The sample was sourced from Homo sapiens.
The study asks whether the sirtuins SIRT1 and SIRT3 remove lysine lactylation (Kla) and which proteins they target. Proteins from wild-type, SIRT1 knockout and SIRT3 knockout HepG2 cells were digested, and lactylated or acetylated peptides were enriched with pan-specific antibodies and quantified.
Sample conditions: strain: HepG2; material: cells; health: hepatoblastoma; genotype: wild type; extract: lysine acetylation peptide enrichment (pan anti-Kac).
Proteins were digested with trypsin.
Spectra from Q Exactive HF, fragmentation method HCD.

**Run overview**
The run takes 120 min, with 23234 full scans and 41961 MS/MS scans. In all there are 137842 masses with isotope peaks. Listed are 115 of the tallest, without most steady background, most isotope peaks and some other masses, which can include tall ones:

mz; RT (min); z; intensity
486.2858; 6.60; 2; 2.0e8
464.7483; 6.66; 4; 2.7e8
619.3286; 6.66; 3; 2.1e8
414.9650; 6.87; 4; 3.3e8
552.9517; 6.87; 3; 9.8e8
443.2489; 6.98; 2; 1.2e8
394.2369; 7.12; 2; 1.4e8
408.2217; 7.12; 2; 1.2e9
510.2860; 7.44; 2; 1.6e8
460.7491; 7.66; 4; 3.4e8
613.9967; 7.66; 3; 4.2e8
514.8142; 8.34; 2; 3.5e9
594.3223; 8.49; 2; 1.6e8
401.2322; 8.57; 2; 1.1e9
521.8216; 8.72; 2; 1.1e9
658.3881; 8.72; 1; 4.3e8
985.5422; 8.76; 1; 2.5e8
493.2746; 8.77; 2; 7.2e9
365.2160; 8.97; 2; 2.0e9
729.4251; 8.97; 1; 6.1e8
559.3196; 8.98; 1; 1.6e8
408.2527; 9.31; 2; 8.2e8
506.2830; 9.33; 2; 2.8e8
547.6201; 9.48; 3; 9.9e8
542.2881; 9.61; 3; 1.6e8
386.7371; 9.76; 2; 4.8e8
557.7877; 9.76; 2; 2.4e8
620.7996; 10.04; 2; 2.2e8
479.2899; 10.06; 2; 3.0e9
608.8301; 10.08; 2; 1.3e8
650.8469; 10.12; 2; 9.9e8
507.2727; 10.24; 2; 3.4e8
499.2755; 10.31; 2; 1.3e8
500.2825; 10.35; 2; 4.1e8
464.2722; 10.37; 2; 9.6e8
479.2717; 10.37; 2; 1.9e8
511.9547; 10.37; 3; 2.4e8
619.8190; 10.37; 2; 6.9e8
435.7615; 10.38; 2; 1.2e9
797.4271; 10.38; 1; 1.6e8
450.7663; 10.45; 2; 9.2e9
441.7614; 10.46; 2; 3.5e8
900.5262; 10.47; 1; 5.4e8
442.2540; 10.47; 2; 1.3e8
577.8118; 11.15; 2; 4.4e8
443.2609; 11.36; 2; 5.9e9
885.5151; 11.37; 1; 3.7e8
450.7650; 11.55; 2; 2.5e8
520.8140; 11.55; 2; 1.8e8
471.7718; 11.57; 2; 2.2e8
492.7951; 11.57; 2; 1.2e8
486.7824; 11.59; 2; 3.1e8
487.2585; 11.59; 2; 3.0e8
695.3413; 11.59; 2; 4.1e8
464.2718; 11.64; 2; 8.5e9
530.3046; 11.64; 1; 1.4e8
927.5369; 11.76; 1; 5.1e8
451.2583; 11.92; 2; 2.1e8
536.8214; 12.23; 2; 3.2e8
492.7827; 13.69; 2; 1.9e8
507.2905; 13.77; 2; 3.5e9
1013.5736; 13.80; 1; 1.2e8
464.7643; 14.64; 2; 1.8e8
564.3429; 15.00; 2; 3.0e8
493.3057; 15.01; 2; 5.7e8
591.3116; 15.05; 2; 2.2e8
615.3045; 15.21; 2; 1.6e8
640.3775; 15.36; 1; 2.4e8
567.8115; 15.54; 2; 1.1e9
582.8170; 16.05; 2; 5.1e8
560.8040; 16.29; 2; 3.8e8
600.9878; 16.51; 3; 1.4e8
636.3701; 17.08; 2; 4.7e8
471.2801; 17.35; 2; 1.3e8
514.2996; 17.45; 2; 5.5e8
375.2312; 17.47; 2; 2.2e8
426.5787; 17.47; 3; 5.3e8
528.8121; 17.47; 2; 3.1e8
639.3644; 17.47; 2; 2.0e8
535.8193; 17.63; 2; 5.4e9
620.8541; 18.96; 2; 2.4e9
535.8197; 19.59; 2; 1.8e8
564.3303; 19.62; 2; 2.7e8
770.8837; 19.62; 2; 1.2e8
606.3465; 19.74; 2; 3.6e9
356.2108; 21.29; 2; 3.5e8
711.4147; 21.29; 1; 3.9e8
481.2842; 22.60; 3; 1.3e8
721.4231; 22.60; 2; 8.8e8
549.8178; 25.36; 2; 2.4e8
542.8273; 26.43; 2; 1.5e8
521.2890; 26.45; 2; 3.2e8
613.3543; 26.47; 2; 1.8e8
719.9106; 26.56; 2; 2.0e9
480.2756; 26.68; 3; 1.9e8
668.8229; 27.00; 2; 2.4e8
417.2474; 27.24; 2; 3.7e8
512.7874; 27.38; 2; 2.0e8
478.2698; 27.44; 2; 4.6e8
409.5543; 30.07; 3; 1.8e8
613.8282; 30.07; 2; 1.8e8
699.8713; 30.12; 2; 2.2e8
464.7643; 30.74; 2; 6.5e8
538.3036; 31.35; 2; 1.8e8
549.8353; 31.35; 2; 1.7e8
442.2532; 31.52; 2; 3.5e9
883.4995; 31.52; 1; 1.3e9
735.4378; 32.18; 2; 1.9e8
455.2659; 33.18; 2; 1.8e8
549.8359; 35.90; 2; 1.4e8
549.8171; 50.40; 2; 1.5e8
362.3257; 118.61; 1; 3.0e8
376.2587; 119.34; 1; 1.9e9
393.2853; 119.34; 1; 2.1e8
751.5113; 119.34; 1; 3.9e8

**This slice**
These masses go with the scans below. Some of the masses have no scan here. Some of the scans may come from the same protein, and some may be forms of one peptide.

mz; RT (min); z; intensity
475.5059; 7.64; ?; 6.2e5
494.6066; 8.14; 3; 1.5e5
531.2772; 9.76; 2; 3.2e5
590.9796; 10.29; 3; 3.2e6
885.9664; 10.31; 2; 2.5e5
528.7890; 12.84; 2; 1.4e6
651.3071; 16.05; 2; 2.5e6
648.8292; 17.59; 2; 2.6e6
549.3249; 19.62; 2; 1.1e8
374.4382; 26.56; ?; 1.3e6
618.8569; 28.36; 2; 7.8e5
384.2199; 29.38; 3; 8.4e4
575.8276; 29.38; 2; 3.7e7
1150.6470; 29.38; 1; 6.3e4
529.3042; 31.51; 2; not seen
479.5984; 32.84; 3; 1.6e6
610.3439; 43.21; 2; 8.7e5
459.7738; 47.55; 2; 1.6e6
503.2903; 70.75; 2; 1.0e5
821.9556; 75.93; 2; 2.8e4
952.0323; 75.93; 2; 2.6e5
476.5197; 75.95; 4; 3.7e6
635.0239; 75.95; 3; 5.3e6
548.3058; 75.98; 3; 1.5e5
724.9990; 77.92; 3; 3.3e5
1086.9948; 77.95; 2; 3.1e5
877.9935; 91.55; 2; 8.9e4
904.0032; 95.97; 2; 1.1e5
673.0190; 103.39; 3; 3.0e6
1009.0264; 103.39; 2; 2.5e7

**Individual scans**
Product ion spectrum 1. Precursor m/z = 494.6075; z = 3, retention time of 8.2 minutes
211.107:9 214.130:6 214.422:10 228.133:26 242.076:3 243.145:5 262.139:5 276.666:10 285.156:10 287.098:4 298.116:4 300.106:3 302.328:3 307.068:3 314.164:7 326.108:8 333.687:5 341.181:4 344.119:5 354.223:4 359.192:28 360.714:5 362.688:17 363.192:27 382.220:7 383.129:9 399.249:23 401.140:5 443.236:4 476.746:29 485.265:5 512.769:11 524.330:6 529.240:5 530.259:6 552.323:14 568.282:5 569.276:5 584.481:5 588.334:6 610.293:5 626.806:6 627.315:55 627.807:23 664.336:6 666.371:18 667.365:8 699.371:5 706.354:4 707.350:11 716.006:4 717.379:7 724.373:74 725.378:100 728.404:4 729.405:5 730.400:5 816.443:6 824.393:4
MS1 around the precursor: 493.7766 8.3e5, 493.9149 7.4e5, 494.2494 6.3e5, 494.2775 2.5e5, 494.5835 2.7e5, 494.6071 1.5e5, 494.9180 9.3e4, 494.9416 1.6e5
Fragment assignments:
| m/z | ion |
|---|---|
| 262.139 | y2 +DK |
| 359.192 | y3 +P |
| 588.334 | y5 +TK |
| 717.379 | y6 +E |
| 816.443 | y7 +V |
| 214.130 | b2 +GR |
| 382.220 | b4 +PA |
| 552.323 | b5 +K(ac) |
| 276.666 | b5++ |
| 666.371 | b6 +N |
| 333.687 | b6++ |
| 341.181 | y3-H2O |
| 699.371 | y6-H2O |
| 354.223 | a4 |
| 524.330 | a5 |
Ranking:
1) GRPAK(ac)NVETKPDK	almost certain
Protein: Disks large-associated protein 5 (DLGAP5, Q15398)

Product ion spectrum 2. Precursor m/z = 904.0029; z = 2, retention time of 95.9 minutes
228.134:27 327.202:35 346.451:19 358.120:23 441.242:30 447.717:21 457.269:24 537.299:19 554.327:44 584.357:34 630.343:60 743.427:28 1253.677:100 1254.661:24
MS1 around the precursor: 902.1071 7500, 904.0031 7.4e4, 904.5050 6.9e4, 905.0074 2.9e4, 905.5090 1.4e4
Fragment assignments:
| m/z | ion |
|---|---|
| 630.343 | y6 |
| 743.427 | y7 +L |
| 1253.677 | y13 |
| 228.134 | b2 +K(ac)G |
| 327.202 | b3 +V |
| 441.242 | b4 +N |
| 554.327 | b5 +L |
| 537.299 | b5-NH3 |
Ranking:
1) K(ac)GVNLPGAAVDLPAVSEK	more likely than not
2) (ac)-KGVNLPGAAVDLPAVSEK	less likely
Too few site-determining ions to place the modification firmly.
Protein: Pyruvate kinase PKM (PKM, P14618)

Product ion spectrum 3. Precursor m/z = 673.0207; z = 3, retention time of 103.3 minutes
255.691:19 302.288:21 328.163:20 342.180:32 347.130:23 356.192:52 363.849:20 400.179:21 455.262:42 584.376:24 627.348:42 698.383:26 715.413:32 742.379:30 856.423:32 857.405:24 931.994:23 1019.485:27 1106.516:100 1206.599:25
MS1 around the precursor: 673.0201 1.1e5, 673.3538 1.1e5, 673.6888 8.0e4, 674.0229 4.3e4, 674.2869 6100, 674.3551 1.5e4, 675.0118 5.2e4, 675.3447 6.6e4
Fragment assignments:
| m/z | ion |
|---|---|
| 627.348 | y4 |
| 742.379 | y5 +D |
| 856.423 | y6 +N |
| 1019.485 | y7 +Y |
| 1106.516 | y8 +S |
| 356.192 | b3 +LNQ |
| 455.262 | b4 +V |
| 715.413 | b6 +IF |
| 698.383 | b6-NH3 |
| 342.180 | internal-NQV |
Ranking:
1) LNQVIFPVSYNDK(ac)FYK	almost certain
Protein: N-alpha-acetyltransferase 50 (NAA50, Q9GZZ1)

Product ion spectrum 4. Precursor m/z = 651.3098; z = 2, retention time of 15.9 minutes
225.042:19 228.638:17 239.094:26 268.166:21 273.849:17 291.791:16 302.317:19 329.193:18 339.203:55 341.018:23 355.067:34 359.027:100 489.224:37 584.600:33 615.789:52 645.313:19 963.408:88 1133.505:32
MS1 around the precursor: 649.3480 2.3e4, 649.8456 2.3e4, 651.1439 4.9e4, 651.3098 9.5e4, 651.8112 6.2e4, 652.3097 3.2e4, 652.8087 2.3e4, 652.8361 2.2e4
Fragment assignments:
| m/z | ion |
|---|---|
| 329.193 | y3 +PGR |
| 489.224 | y4 +C(cam) |
| 645.313 | y6 +GV |
| 963.408 | y9 +SAC(cam) |
| 615.789 | y11++ +PK(ac) |
| 339.203 | b3 +APK(ac) |
| 268.166 | internal-PK(ac) |
Ranking:
1) APK(ac)SAC(cam)GVC(cam)PGR	almost certain
Protein: Large ribosomal subunit protein eL34 (RPL34, P49207)

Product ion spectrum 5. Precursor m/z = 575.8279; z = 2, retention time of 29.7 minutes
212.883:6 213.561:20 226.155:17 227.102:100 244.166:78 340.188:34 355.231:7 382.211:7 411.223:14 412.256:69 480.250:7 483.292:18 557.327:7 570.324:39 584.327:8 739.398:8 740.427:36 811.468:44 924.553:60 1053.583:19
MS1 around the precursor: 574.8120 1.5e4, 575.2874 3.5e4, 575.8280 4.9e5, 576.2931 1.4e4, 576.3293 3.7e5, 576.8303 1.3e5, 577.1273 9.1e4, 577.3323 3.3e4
Fragment assignments:
| m/z | ion |
|---|---|
| 244.166 | y2 +PK |
| 412.256 | y4 +PA |
| 483.292 | y5 +A |
| 570.324 | y6 +S |
| 740.427 | y7 +K(ac) |
| 811.468 | y8 +A |
| 924.553 | y9 +L |
| 227.102 | b2 +PE |
| 340.188 | b3 +L |
| 411.223 | b4 +A |
| 739.398 | b7 +K(ac)SA |
| 226.155 | y2-H2O |
| 355.231 | internal-LAK(ac) |
Ranking:
1) PELAK(ac)SAPAPK	almost certain
Protein: Histone H2B type 1-L (H2BC13, Q99880)

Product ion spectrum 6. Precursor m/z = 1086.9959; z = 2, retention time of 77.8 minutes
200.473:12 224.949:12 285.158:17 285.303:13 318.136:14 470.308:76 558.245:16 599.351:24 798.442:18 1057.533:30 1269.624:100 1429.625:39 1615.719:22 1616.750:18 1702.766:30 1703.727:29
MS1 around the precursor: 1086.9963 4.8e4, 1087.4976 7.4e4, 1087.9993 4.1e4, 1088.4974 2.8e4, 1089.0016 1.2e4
Fragment assignments:
| m/z | ion |
|---|---|
| 470.308 | y4 |
| 599.351 | y5 +E |
| 798.442 | y7 +QA |
| 1057.533 | y9 +C(cam)V |
| 1269.624 | y11 +PD |
| 1615.719 | y13 +WC(cam) |
| 1702.766 | y14 +S |
| 558.245 | b6 |
Ranking:
1) DAGGK(ac)SWC(cam)PDC(cam)VQAEPVVR	highly likely
2) (ac)-DAGGKSWC(cam)PDC(cam)VQAEPVVR	less likely
Too few site-determining ions to place the modification firmly.
Protein: Thioredoxin domain-containing protein 17 (TXNDC17, Q9BRA2)

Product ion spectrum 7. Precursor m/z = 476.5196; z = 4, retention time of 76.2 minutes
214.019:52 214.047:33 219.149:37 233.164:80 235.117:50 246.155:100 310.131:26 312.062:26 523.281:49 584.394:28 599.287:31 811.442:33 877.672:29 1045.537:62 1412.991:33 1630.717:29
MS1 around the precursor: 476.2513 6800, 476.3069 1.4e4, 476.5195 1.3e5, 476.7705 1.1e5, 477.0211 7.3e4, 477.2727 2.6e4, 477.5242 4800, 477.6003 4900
Fragment assignments:
| m/z | ion |
|---|---|
| 246.155 | y2 +AR |
| 599.287 | y5 +THD |
| 811.442 | y7 +LV |
| 1045.537 | y9 +PH |
| 523.281 | y9++ |
| 233.164 | a2 |
| 235.117 | internal-PH |
Ranking:
1) IFVGTK(ac)GIPHLVTHDAR	highly likely
Protein: Small ribosomal subunit protein eS4, X isoform (RPS4X, P62701)

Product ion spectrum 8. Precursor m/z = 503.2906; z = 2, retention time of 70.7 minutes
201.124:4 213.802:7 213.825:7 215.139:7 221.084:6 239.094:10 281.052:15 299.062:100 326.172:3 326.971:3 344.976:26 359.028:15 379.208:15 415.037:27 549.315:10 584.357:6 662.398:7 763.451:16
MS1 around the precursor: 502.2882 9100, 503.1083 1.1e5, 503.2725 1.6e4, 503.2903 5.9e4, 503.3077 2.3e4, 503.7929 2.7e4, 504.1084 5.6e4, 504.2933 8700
Fragment assignments:
| m/z | ion |
|---|---|
| 379.208 | y3 +GFR |
| 549.315 | y4 +K(ac) |
| 662.398 | y5 +L |
| 763.451 | y6 +T |
| 326.172 | b3-H2O |
| 215.139 | a2 |
Ranking:
1) EITLK(ac)GFR	almost certain
Protein: Nucleolar RNA helicase 2 (DDX21, Q9NR30) (or a close relative)

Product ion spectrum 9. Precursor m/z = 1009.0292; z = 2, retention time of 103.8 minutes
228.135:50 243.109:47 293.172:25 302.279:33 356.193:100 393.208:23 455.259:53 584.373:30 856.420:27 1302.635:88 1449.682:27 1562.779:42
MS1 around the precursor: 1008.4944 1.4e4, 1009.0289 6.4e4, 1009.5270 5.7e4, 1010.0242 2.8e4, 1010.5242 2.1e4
The same neutral mass as scan 3, in a different charge state and at about the same time. Recurring here: that scan's b3, b4 and y6.
Fragment assignments:
| m/z | ion |
|---|---|
| 856.420 | y6 |
| 1302.635 | y10 |
| 1449.682 | y11 +F |
| 1562.779 | y12 +I |
| 228.135 | b2 +LN |
| 356.193 | b3 +Q |
| 455.259 | b4 +V |
| 243.109 | internal-NQ |
Ranking:
1) LNQVIFPVSYNDK(ac)FYK	more likely than not
2) LNQVIFPVSYNDKFYK(ac)	less likely
Too few site-determining ions to place the modification firmly.
Protein: N-alpha-acetyltransferase 50 (NAA50, Q9GZZ1)

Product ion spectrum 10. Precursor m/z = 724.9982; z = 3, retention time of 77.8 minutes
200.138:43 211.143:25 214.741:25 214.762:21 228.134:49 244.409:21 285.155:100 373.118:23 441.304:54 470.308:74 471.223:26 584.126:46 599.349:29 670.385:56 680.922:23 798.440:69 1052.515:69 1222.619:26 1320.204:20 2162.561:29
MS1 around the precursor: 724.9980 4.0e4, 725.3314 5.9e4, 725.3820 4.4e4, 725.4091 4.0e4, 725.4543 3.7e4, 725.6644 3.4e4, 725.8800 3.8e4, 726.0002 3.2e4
The same neutral mass as scan 6, at another charge and at about the same time. Recurring here: that scan's y4, y5 and y7.
Fragment assignments:
| m/z | ion |
|---|---|
| 470.308 | y4 |
| 599.349 | y5 +E |
| 670.385 | y6 +A |
| 798.440 | y7 +Q |
| 471.223 | b5 |
| 285.155 | internal-GGK(ac) |
| 373.118 | internal-C(cam)PD |
Ranking:
1) DAGGK(ac)SWC(cam)PDC(cam)VQAEPVVR	highly likely
Protein: Thioredoxin domain-containing protein 17 (TXNDC17, Q9BRA2)

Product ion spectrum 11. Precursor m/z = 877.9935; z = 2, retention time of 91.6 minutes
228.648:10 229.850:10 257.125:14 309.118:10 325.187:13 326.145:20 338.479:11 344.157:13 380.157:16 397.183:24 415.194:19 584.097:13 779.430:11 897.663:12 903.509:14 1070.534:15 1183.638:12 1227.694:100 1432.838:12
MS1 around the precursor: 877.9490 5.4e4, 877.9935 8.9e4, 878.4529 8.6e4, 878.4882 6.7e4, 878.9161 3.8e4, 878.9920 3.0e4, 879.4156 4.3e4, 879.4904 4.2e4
Fragment assignments:
| m/z | ion |
|---|---|
| 903.509 | y8 |
| 1227.694 | y11 +PGK(ac) |
| 257.125 | b3 +ANA |
| 344.157 | b4 +S |
| 415.194 | b5 +A |
| 326.145 | b4-H2O |
| 397.183 | b5-H2O |
| 325.187 | internal-PGK(ac) |
Ranking:
1) ANASAIPGK(ac)TILENSVK	highly likely
Protein: PH-interacting protein (PHIP, Q8WWQ0)

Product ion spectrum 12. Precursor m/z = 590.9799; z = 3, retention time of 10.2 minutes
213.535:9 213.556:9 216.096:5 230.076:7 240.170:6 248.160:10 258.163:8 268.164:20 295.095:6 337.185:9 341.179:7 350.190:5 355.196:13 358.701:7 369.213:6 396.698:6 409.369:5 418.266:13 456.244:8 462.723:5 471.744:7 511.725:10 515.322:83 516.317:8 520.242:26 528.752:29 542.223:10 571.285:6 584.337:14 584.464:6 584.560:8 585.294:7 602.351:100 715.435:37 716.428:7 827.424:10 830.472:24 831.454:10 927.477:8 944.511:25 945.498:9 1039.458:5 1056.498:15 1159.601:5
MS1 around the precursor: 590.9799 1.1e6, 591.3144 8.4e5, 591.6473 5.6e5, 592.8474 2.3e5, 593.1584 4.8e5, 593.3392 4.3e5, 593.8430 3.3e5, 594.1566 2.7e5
Fragment assignments:
| m/z | ion |
|---|---|
| 248.160 | y2 +TK |
| 418.266 | y3 +K(ac) |
| 515.322 | y4 +P |
| 258.163 | y4++ |
| 602.351 | y5 +S |
| 715.435 | y6 +I |
| 830.472 | y7 +D |
| 944.511 | y8 +N |
| 1159.601 | y10 +SQ |
| 350.190 | b6++ |
| 827.424 | b7 +Q |
| 1056.498 | b9 +ND |
| 528.752 | b9++ |
| 585.294 | b10++ +I |
| 584.337 | y5-H2O |
| 927.477 | y8-NH3 |
| 240.170 | b2-NH3 |
| 369.213 | b3-NH3 |
| 341.179 | b6-H2O++ |
| 462.723 | b8-NH3++ |
| 1039.458 | b9-NH3 |
| 520.242 | b9-NH3++ |
| 216.096 | internal-SQ |
| 230.076 | internal-ND |
| 268.164 | internal-PK(ac) |
| 337.185 | internal-SPK(ac)-H2O |
| 355.196 | internal-SPK(ac) |
| 456.244 | internal-SPK(ac)T |
| 542.223 | internal-PSQND |
Ranking:
1) KKEEPSQNDISPK(ac)TK	almost certain
Protein: Nucleolar RNA helicase 2 (DDX21, Q9NR30)

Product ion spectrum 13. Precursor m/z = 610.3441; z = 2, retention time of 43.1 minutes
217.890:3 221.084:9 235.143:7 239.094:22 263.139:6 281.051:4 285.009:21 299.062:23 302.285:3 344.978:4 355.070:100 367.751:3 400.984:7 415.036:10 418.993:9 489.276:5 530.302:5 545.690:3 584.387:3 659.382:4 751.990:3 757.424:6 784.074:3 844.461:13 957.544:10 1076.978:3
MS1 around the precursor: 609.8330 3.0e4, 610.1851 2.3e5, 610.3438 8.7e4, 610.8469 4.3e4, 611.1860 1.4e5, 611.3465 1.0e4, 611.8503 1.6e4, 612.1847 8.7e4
Fragment assignments:
| m/z | ion |
|---|---|
| 489.276 | y5 |
| 659.382 | y6 +K(ac) |
| 844.461 | y8 +GQ |
| 957.544 | y9 +I |
| 263.139 | b2 +YV |
| 235.143 | a2 |
Ranking:
1) YVIGQK(ac)GSGIR	highly likely
Protein: Vigilin (HDLBP, Q00341)

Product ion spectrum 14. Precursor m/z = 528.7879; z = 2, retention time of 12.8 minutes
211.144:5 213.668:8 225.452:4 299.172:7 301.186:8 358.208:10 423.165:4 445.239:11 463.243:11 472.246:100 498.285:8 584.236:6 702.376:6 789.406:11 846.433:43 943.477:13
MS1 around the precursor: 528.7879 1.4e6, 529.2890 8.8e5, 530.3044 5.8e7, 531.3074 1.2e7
Fragment assignments:
| m/z | ion |
|---|---|
| 301.186 | y3 +PGK |
| 358.208 | y4 +G |
| 445.239 | y5 +S |
| 702.376 | y7 +SK(ac) |
| 789.406 | y8 +S |
| 846.433 | y9 +G |
| 943.477 | y10 +P |
| 472.246 | y10++ |
| 211.144 | b2 +LP |
| 299.172 | y6-H2O++ |
| 463.243 | y10-H2O++ |
Ranking:
1) LPGSSK(ac)SGPGK	almost certain
Protein: Zinc finger protein 512B (ZNF512B, Q96KM6)

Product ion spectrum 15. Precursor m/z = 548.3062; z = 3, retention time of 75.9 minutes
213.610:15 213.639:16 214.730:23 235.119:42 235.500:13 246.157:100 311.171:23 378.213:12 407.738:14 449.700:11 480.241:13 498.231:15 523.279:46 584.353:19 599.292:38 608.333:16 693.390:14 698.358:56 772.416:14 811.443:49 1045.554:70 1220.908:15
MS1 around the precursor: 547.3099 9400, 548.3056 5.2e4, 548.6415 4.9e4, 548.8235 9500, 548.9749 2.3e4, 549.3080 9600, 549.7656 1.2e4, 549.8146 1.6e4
Relative to scan 7, the neutral mass is about 260.15 Da lighter. The two peak together, so the shorter may have broken off the longer in the ion source. Recurring here: that scan's y2, y5, y7, y9 and y9++.
Fragment assignments:
| m/z | ion |
|---|---|
| 246.157 | y2 +AR |
| 599.292 | y5 +THD |
| 698.358 | y6 +V |
| 811.443 | y7 +L |
| 1045.554 | y9 +PH |
| 523.279 | y9++ |
| 608.333 | y11++ +GI |
| 693.390 | y12++ +K(ac) |
| 772.416 | y14++ +GT |
| 407.738 | b8-H2O++ |
| 235.119 | internal-PH |
Ranking:
1) VGTK(ac)GIPHLVTHDAR	almost certain
Protein: Small ribosomal subunit protein eS4, X isoform (RPS4X, P62701) (or a close relative)

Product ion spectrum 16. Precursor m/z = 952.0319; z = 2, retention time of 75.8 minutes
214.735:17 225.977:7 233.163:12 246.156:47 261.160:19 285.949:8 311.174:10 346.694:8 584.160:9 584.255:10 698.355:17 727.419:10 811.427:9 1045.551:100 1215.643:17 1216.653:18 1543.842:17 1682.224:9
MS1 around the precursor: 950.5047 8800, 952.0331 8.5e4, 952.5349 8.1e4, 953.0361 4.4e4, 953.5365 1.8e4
The same neutral mass as scan 7, in a different charge state and at about the same time. The peaks in common include that scan's y2, y7 and y9.
Fragment assignments:
| m/z | ion |
|---|---|
| 246.156 | y2 +AR |
| 698.355 | y6 |
| 811.427 | y7 +L |
| 1045.551 | y9 +PH |
| 1215.643 | y11 +GI |
| 1543.842 | y14 +GTK(ac) |
| 261.160 | b2 +IF |
| 727.419 | b7-H2O |
| 233.163 | a2 |
| 1216.653 | y11 iso1 |
Ranking:
1) IFVGTK(ac)GIPHLVTHDAR	highly likely
Protein: Small ribosomal subunit protein eS4, X isoform (RPS4X, P62701)

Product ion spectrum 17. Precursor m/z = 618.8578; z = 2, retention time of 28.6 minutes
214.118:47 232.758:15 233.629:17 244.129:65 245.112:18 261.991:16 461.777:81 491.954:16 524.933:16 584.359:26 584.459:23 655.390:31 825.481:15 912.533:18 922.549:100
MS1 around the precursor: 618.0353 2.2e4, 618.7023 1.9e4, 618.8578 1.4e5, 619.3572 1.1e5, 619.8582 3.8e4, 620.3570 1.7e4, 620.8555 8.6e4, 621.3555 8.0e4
Fragment assignments:
| m/z | ion |
|---|---|
| 655.390 | y7 |
| 922.549 | y9 +PK(ac) |
| 461.777 | y9++ |
| 244.129 | b3 +TAA |
| 214.118 | internal-AAA |
Ranking:
1) TAAAPK(ac)AGPGVVR	highly likely
Protein: Microtubule-associated protein RP/EB family member 1 (MAPRE1, Q15691)

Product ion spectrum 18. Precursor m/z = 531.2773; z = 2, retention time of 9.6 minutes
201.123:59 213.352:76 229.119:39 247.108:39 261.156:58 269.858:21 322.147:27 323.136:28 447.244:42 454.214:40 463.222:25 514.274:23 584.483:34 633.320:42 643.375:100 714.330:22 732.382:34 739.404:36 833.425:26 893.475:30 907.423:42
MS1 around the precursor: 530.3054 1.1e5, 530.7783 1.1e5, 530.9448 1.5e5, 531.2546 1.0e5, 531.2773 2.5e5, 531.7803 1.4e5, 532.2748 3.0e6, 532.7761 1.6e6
Fragment assignments:
| m/z | ion |
|---|---|
| 261.156 | y2 +NK |
| 463.222 | y4 +SD |
| 633.320 | y5 +K(ac) |
| 732.382 | y6 +V |
| 833.425 | y7 +T |
| 229.119 | b2 +VE |
| 201.123 | a2 |
Ranking:
1) VETVK(ac)SDNK	highly likely
Protein: Eukaryotic translation initiation factor 5 (EIF5, P55010)

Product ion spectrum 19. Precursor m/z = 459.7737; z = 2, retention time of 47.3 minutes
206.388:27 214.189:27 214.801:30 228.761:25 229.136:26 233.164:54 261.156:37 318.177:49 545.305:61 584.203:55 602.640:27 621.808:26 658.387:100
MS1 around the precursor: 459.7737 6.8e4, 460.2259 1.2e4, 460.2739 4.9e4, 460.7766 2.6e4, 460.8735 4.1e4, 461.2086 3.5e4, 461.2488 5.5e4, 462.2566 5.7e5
Fragment assignments:
| m/z | ion |
|---|---|
| 318.177 | y4 |
| 545.305 | y6 +GK(ac) |
| 261.156 | b2 +FL |
| 658.387 | b6 |
| 233.164 | a2 |
Ranking:
1) FLIGK(ac)GGGK	more likely than not
Protein: Vigilin (HDLBP, Q00341), if the peptide is right

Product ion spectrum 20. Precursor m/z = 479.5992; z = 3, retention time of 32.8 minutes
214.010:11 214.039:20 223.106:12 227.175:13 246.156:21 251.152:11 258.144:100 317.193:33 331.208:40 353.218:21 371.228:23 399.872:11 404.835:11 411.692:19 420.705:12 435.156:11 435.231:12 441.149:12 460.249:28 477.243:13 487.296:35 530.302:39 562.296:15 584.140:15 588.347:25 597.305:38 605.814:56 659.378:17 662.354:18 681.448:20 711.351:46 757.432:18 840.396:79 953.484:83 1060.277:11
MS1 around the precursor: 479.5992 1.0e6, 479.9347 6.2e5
Fragment assignments:
| m/z | ion |
|---|---|
| 331.208 | y3 +GVR |
| 460.249 | y4 +E |
| 597.305 | y5 +H |
| 711.351 | y6 +N |
| 840.396 | y7 +E |
| 420.705 | y7++ |
| 953.484 | y8 +I |
| 477.243 | y8++ |
| 562.296 | y9++ +K(ac) |
| 605.814 | y10++ +S |
| 662.354 | y11++ +I |
| 227.175 | b2 +II |
| 411.692 | y7-H2O++ |
| 258.144 | internal-SK(ac) |
| 353.218 | internal-ISK(ac)-H2O |
| 371.228 | internal-ISK(ac) |
Ranking:
1) IISK(ac)IENHEGVR	almost certain
Protein: Pyruvate kinase PKM (PKM, P14618)

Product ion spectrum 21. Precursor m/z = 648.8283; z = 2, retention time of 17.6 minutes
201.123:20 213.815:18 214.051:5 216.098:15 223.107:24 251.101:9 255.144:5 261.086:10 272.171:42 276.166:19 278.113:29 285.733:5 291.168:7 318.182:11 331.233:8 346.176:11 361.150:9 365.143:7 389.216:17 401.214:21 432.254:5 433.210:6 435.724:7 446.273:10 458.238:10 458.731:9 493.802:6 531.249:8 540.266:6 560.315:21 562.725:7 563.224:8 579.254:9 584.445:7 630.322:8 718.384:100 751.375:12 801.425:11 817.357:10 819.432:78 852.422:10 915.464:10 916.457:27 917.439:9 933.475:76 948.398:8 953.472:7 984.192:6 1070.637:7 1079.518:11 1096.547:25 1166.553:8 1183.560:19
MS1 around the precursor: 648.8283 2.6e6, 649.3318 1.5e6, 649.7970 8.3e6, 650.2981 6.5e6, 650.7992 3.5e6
Fragment assignments:
| m/z | ion |
|---|---|
| 276.166 | y2 +TR |
| 446.273 | y3 +K(ac) |
| 560.315 | y4 +N |
| 718.384 | y6 +AS |
| 819.432 | y7 +T |
| 933.475 | y8 +N |
| 1096.547 | y9 +Y |
| 1183.560 | y10 +S |
| 201.123 | b2 +LS |
| 630.322 | y5-NH3 |
| 801.425 | y7-H2O |
| 401.214 | y7-H2O++ |
| 915.464 | y8-H2O |
| 916.457 | y8-NH3 |
| 458.238 | y8-H2O++ |
| 458.731 | y8-NH3++ |
| 1079.518 | y9-NH3 |
| 1166.553 | y10-NH3 |
| 346.176 | b3-H2O |
| 216.098 | internal-NT |
| 223.107 | internal-SY-CO |
| 251.101 | internal-SY |
| 278.113 | internal-YN |
| 365.143 | internal-SYN |
Ranking:
1) LSYNTASNK(ac)TR	almost certain
Protein: Large ribosomal subunit protein eL34 (RPL34, P49207)

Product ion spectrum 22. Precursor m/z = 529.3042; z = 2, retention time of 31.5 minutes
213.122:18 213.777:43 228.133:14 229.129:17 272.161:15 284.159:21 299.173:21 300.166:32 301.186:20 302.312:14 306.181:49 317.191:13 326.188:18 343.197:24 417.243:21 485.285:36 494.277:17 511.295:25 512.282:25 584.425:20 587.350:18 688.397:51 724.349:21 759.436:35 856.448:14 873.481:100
Fragment assignments:
| m/z | ion |
|---|---|
| 417.243 | y3 +LER |
| 587.350 | y4 +K(ac) |
| 688.397 | y5 +T |
| 759.436 | y6 +A |
| 873.481 | y7 +N |
| 299.173 | b3 +ALN |
| 856.448 | y7-NH3 |
| 343.197 | internal-ATK(ac) |
Ranking:
1) ALNATK(ac)LER	almost certain
Protein: DDB1- and CUL4-associated factor 13 (DCAF13, Q9NV06)

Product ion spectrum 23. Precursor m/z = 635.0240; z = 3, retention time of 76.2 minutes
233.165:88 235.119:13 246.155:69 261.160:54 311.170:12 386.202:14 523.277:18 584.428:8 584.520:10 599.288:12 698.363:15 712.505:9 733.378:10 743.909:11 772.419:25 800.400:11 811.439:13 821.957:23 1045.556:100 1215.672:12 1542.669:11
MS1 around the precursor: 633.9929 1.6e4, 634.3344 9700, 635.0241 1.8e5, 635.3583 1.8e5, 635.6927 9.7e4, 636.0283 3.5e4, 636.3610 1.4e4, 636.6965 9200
The same neutral mass as scan 7, in a different charge state and at about the same time. Shared peaks include scan 7's y2, y5, y7, y9 and y9++.
Fragment assignments:
| m/z | ion |
|---|---|
| 246.155 | y2 +AR |
| 599.288 | y5 +THD |
| 698.363 | y6 +V |
| 811.439 | y7 +L |
| 1045.556 | y9 +PH |
| 523.277 | y9++ |
| 1215.672 | y11 +GI |
| 743.909 | y13++ +TK(ac) |
| 772.419 | y14++ +G |
| 821.957 | y15++ +V |
| 261.160 | b2 +IF |
| 233.165 | a2 |
| 235.119 | internal-PH |
| 386.202 | internal-GTK(ac)G |
Ranking:
1) IFVGTK(ac)GIPHLVTHDAR	almost certain
Protein: Small ribosomal subunit protein eS4, X isoform (RPS4X, P62701)

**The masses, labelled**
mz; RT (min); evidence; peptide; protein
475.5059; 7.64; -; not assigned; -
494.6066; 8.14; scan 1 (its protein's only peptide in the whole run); GRPAK(ac)NVETKPDK; DLGAP5 (rests on one peptide)
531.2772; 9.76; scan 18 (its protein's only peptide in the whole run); VETVK(ac)SDNK; EIF5 (rests on one peptide)
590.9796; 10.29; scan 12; KKEEPSQNDISPK(ac)TK; DDX21
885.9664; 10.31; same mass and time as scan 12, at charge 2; KKEEPSQNDISPK(ac)TK; DDX21
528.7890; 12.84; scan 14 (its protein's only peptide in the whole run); LPGSSK(ac)SGPGK; ZNF512B (rests on one peptide)
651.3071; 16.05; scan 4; APK(ac)SAC(cam)GVC(cam)PGR; RPL34
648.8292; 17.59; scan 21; LSYNTASNK(ac)TR; RPL34
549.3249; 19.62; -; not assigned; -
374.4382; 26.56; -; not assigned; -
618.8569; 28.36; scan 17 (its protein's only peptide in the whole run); TAAAPK(ac)AGPGVVR; MAPRE1 (rests on one peptide)
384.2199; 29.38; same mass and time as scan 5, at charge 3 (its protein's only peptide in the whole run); PELAK(ac)SAPAPK; H2BC13 (rests on one peptide)
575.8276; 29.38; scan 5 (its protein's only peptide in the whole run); PELAK(ac)SAPAPK; H2BC13 (rests on one peptide)
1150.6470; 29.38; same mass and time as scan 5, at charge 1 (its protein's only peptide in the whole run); PELAK(ac)SAPAPK; H2BC13 (rests on one peptide)
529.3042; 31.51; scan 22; ALNATK(ac)LER; DCAF13
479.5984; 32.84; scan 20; IISK(ac)IENHEGVR; PKM
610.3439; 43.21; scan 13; YVIGQK(ac)GSGIR; HDLBP
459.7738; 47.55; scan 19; FLIGK(ac)GGGK (uncertain); HDLBP, if the peptide is right
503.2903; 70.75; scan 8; EITLK(ac)GFR; DDX21 (or a close relative)
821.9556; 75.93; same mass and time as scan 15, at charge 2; VGTK(ac)GIPHLVTHDAR; RPS4X (or a close relative)
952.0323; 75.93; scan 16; IFVGTK(ac)GIPHLVTHDAR; RPS4X
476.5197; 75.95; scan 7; IFVGTK(ac)GIPHLVTHDAR; RPS4X
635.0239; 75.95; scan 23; IFVGTK(ac)GIPHLVTHDAR; RPS4X
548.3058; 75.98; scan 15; VGTK(ac)GIPHLVTHDAR; RPS4X (or a close relative)
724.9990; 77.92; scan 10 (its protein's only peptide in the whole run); DAGGK(ac)SWC(cam)PDC(cam)VQAEPVVR; TXNDC17 (rests on one peptide)
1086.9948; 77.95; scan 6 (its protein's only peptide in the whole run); DAGGK(ac)SWC(cam)PDC(cam)VQAEPVVR (site uncertain); TXNDC17 (rests on one peptide)
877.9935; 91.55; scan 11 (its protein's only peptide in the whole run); ANASAIPGK(ac)TILENSVK; PHIP (rests on one peptide)
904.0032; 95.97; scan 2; K(ac)GVNLPGAAVDLPAVSEK (site uncertain); PKM
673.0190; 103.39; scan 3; LNQVIFPVSYNDK(ac)FYK; NAA50
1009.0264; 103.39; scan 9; LNQVIFPVSYNDK(ac)FYK (site uncertain); NAA50

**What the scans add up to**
- Scans 2 and 20: 2 peptides of Pyruvate kinase PKM (PKM, P14618). These scans cover residues 207-224 and 267-278 of its 531 residues.
- Scans 4 and 21: 2 peptides of Large ribosomal subunit protein eL34 (RPL34, P49207). These scans cover residues 11-21 and 41-52 of its 117 residues.
- Scans 7, 15, 16 and 23: 2 peptides of Small ribosomal subunit protein eS4, X isoform (RPS4X, P62701). These scans cover residues 129-145 of its 263 residues. 1 of the peptides could also come from a close relative.
- Scans 8 and 12: 2 peptides of Nucleolar RNA helicase 2 (DDX21, Q9NR30). These scans cover residues 79-93 and 477-484 of its 783 residues. 1 of the peptides could also come from a close relative.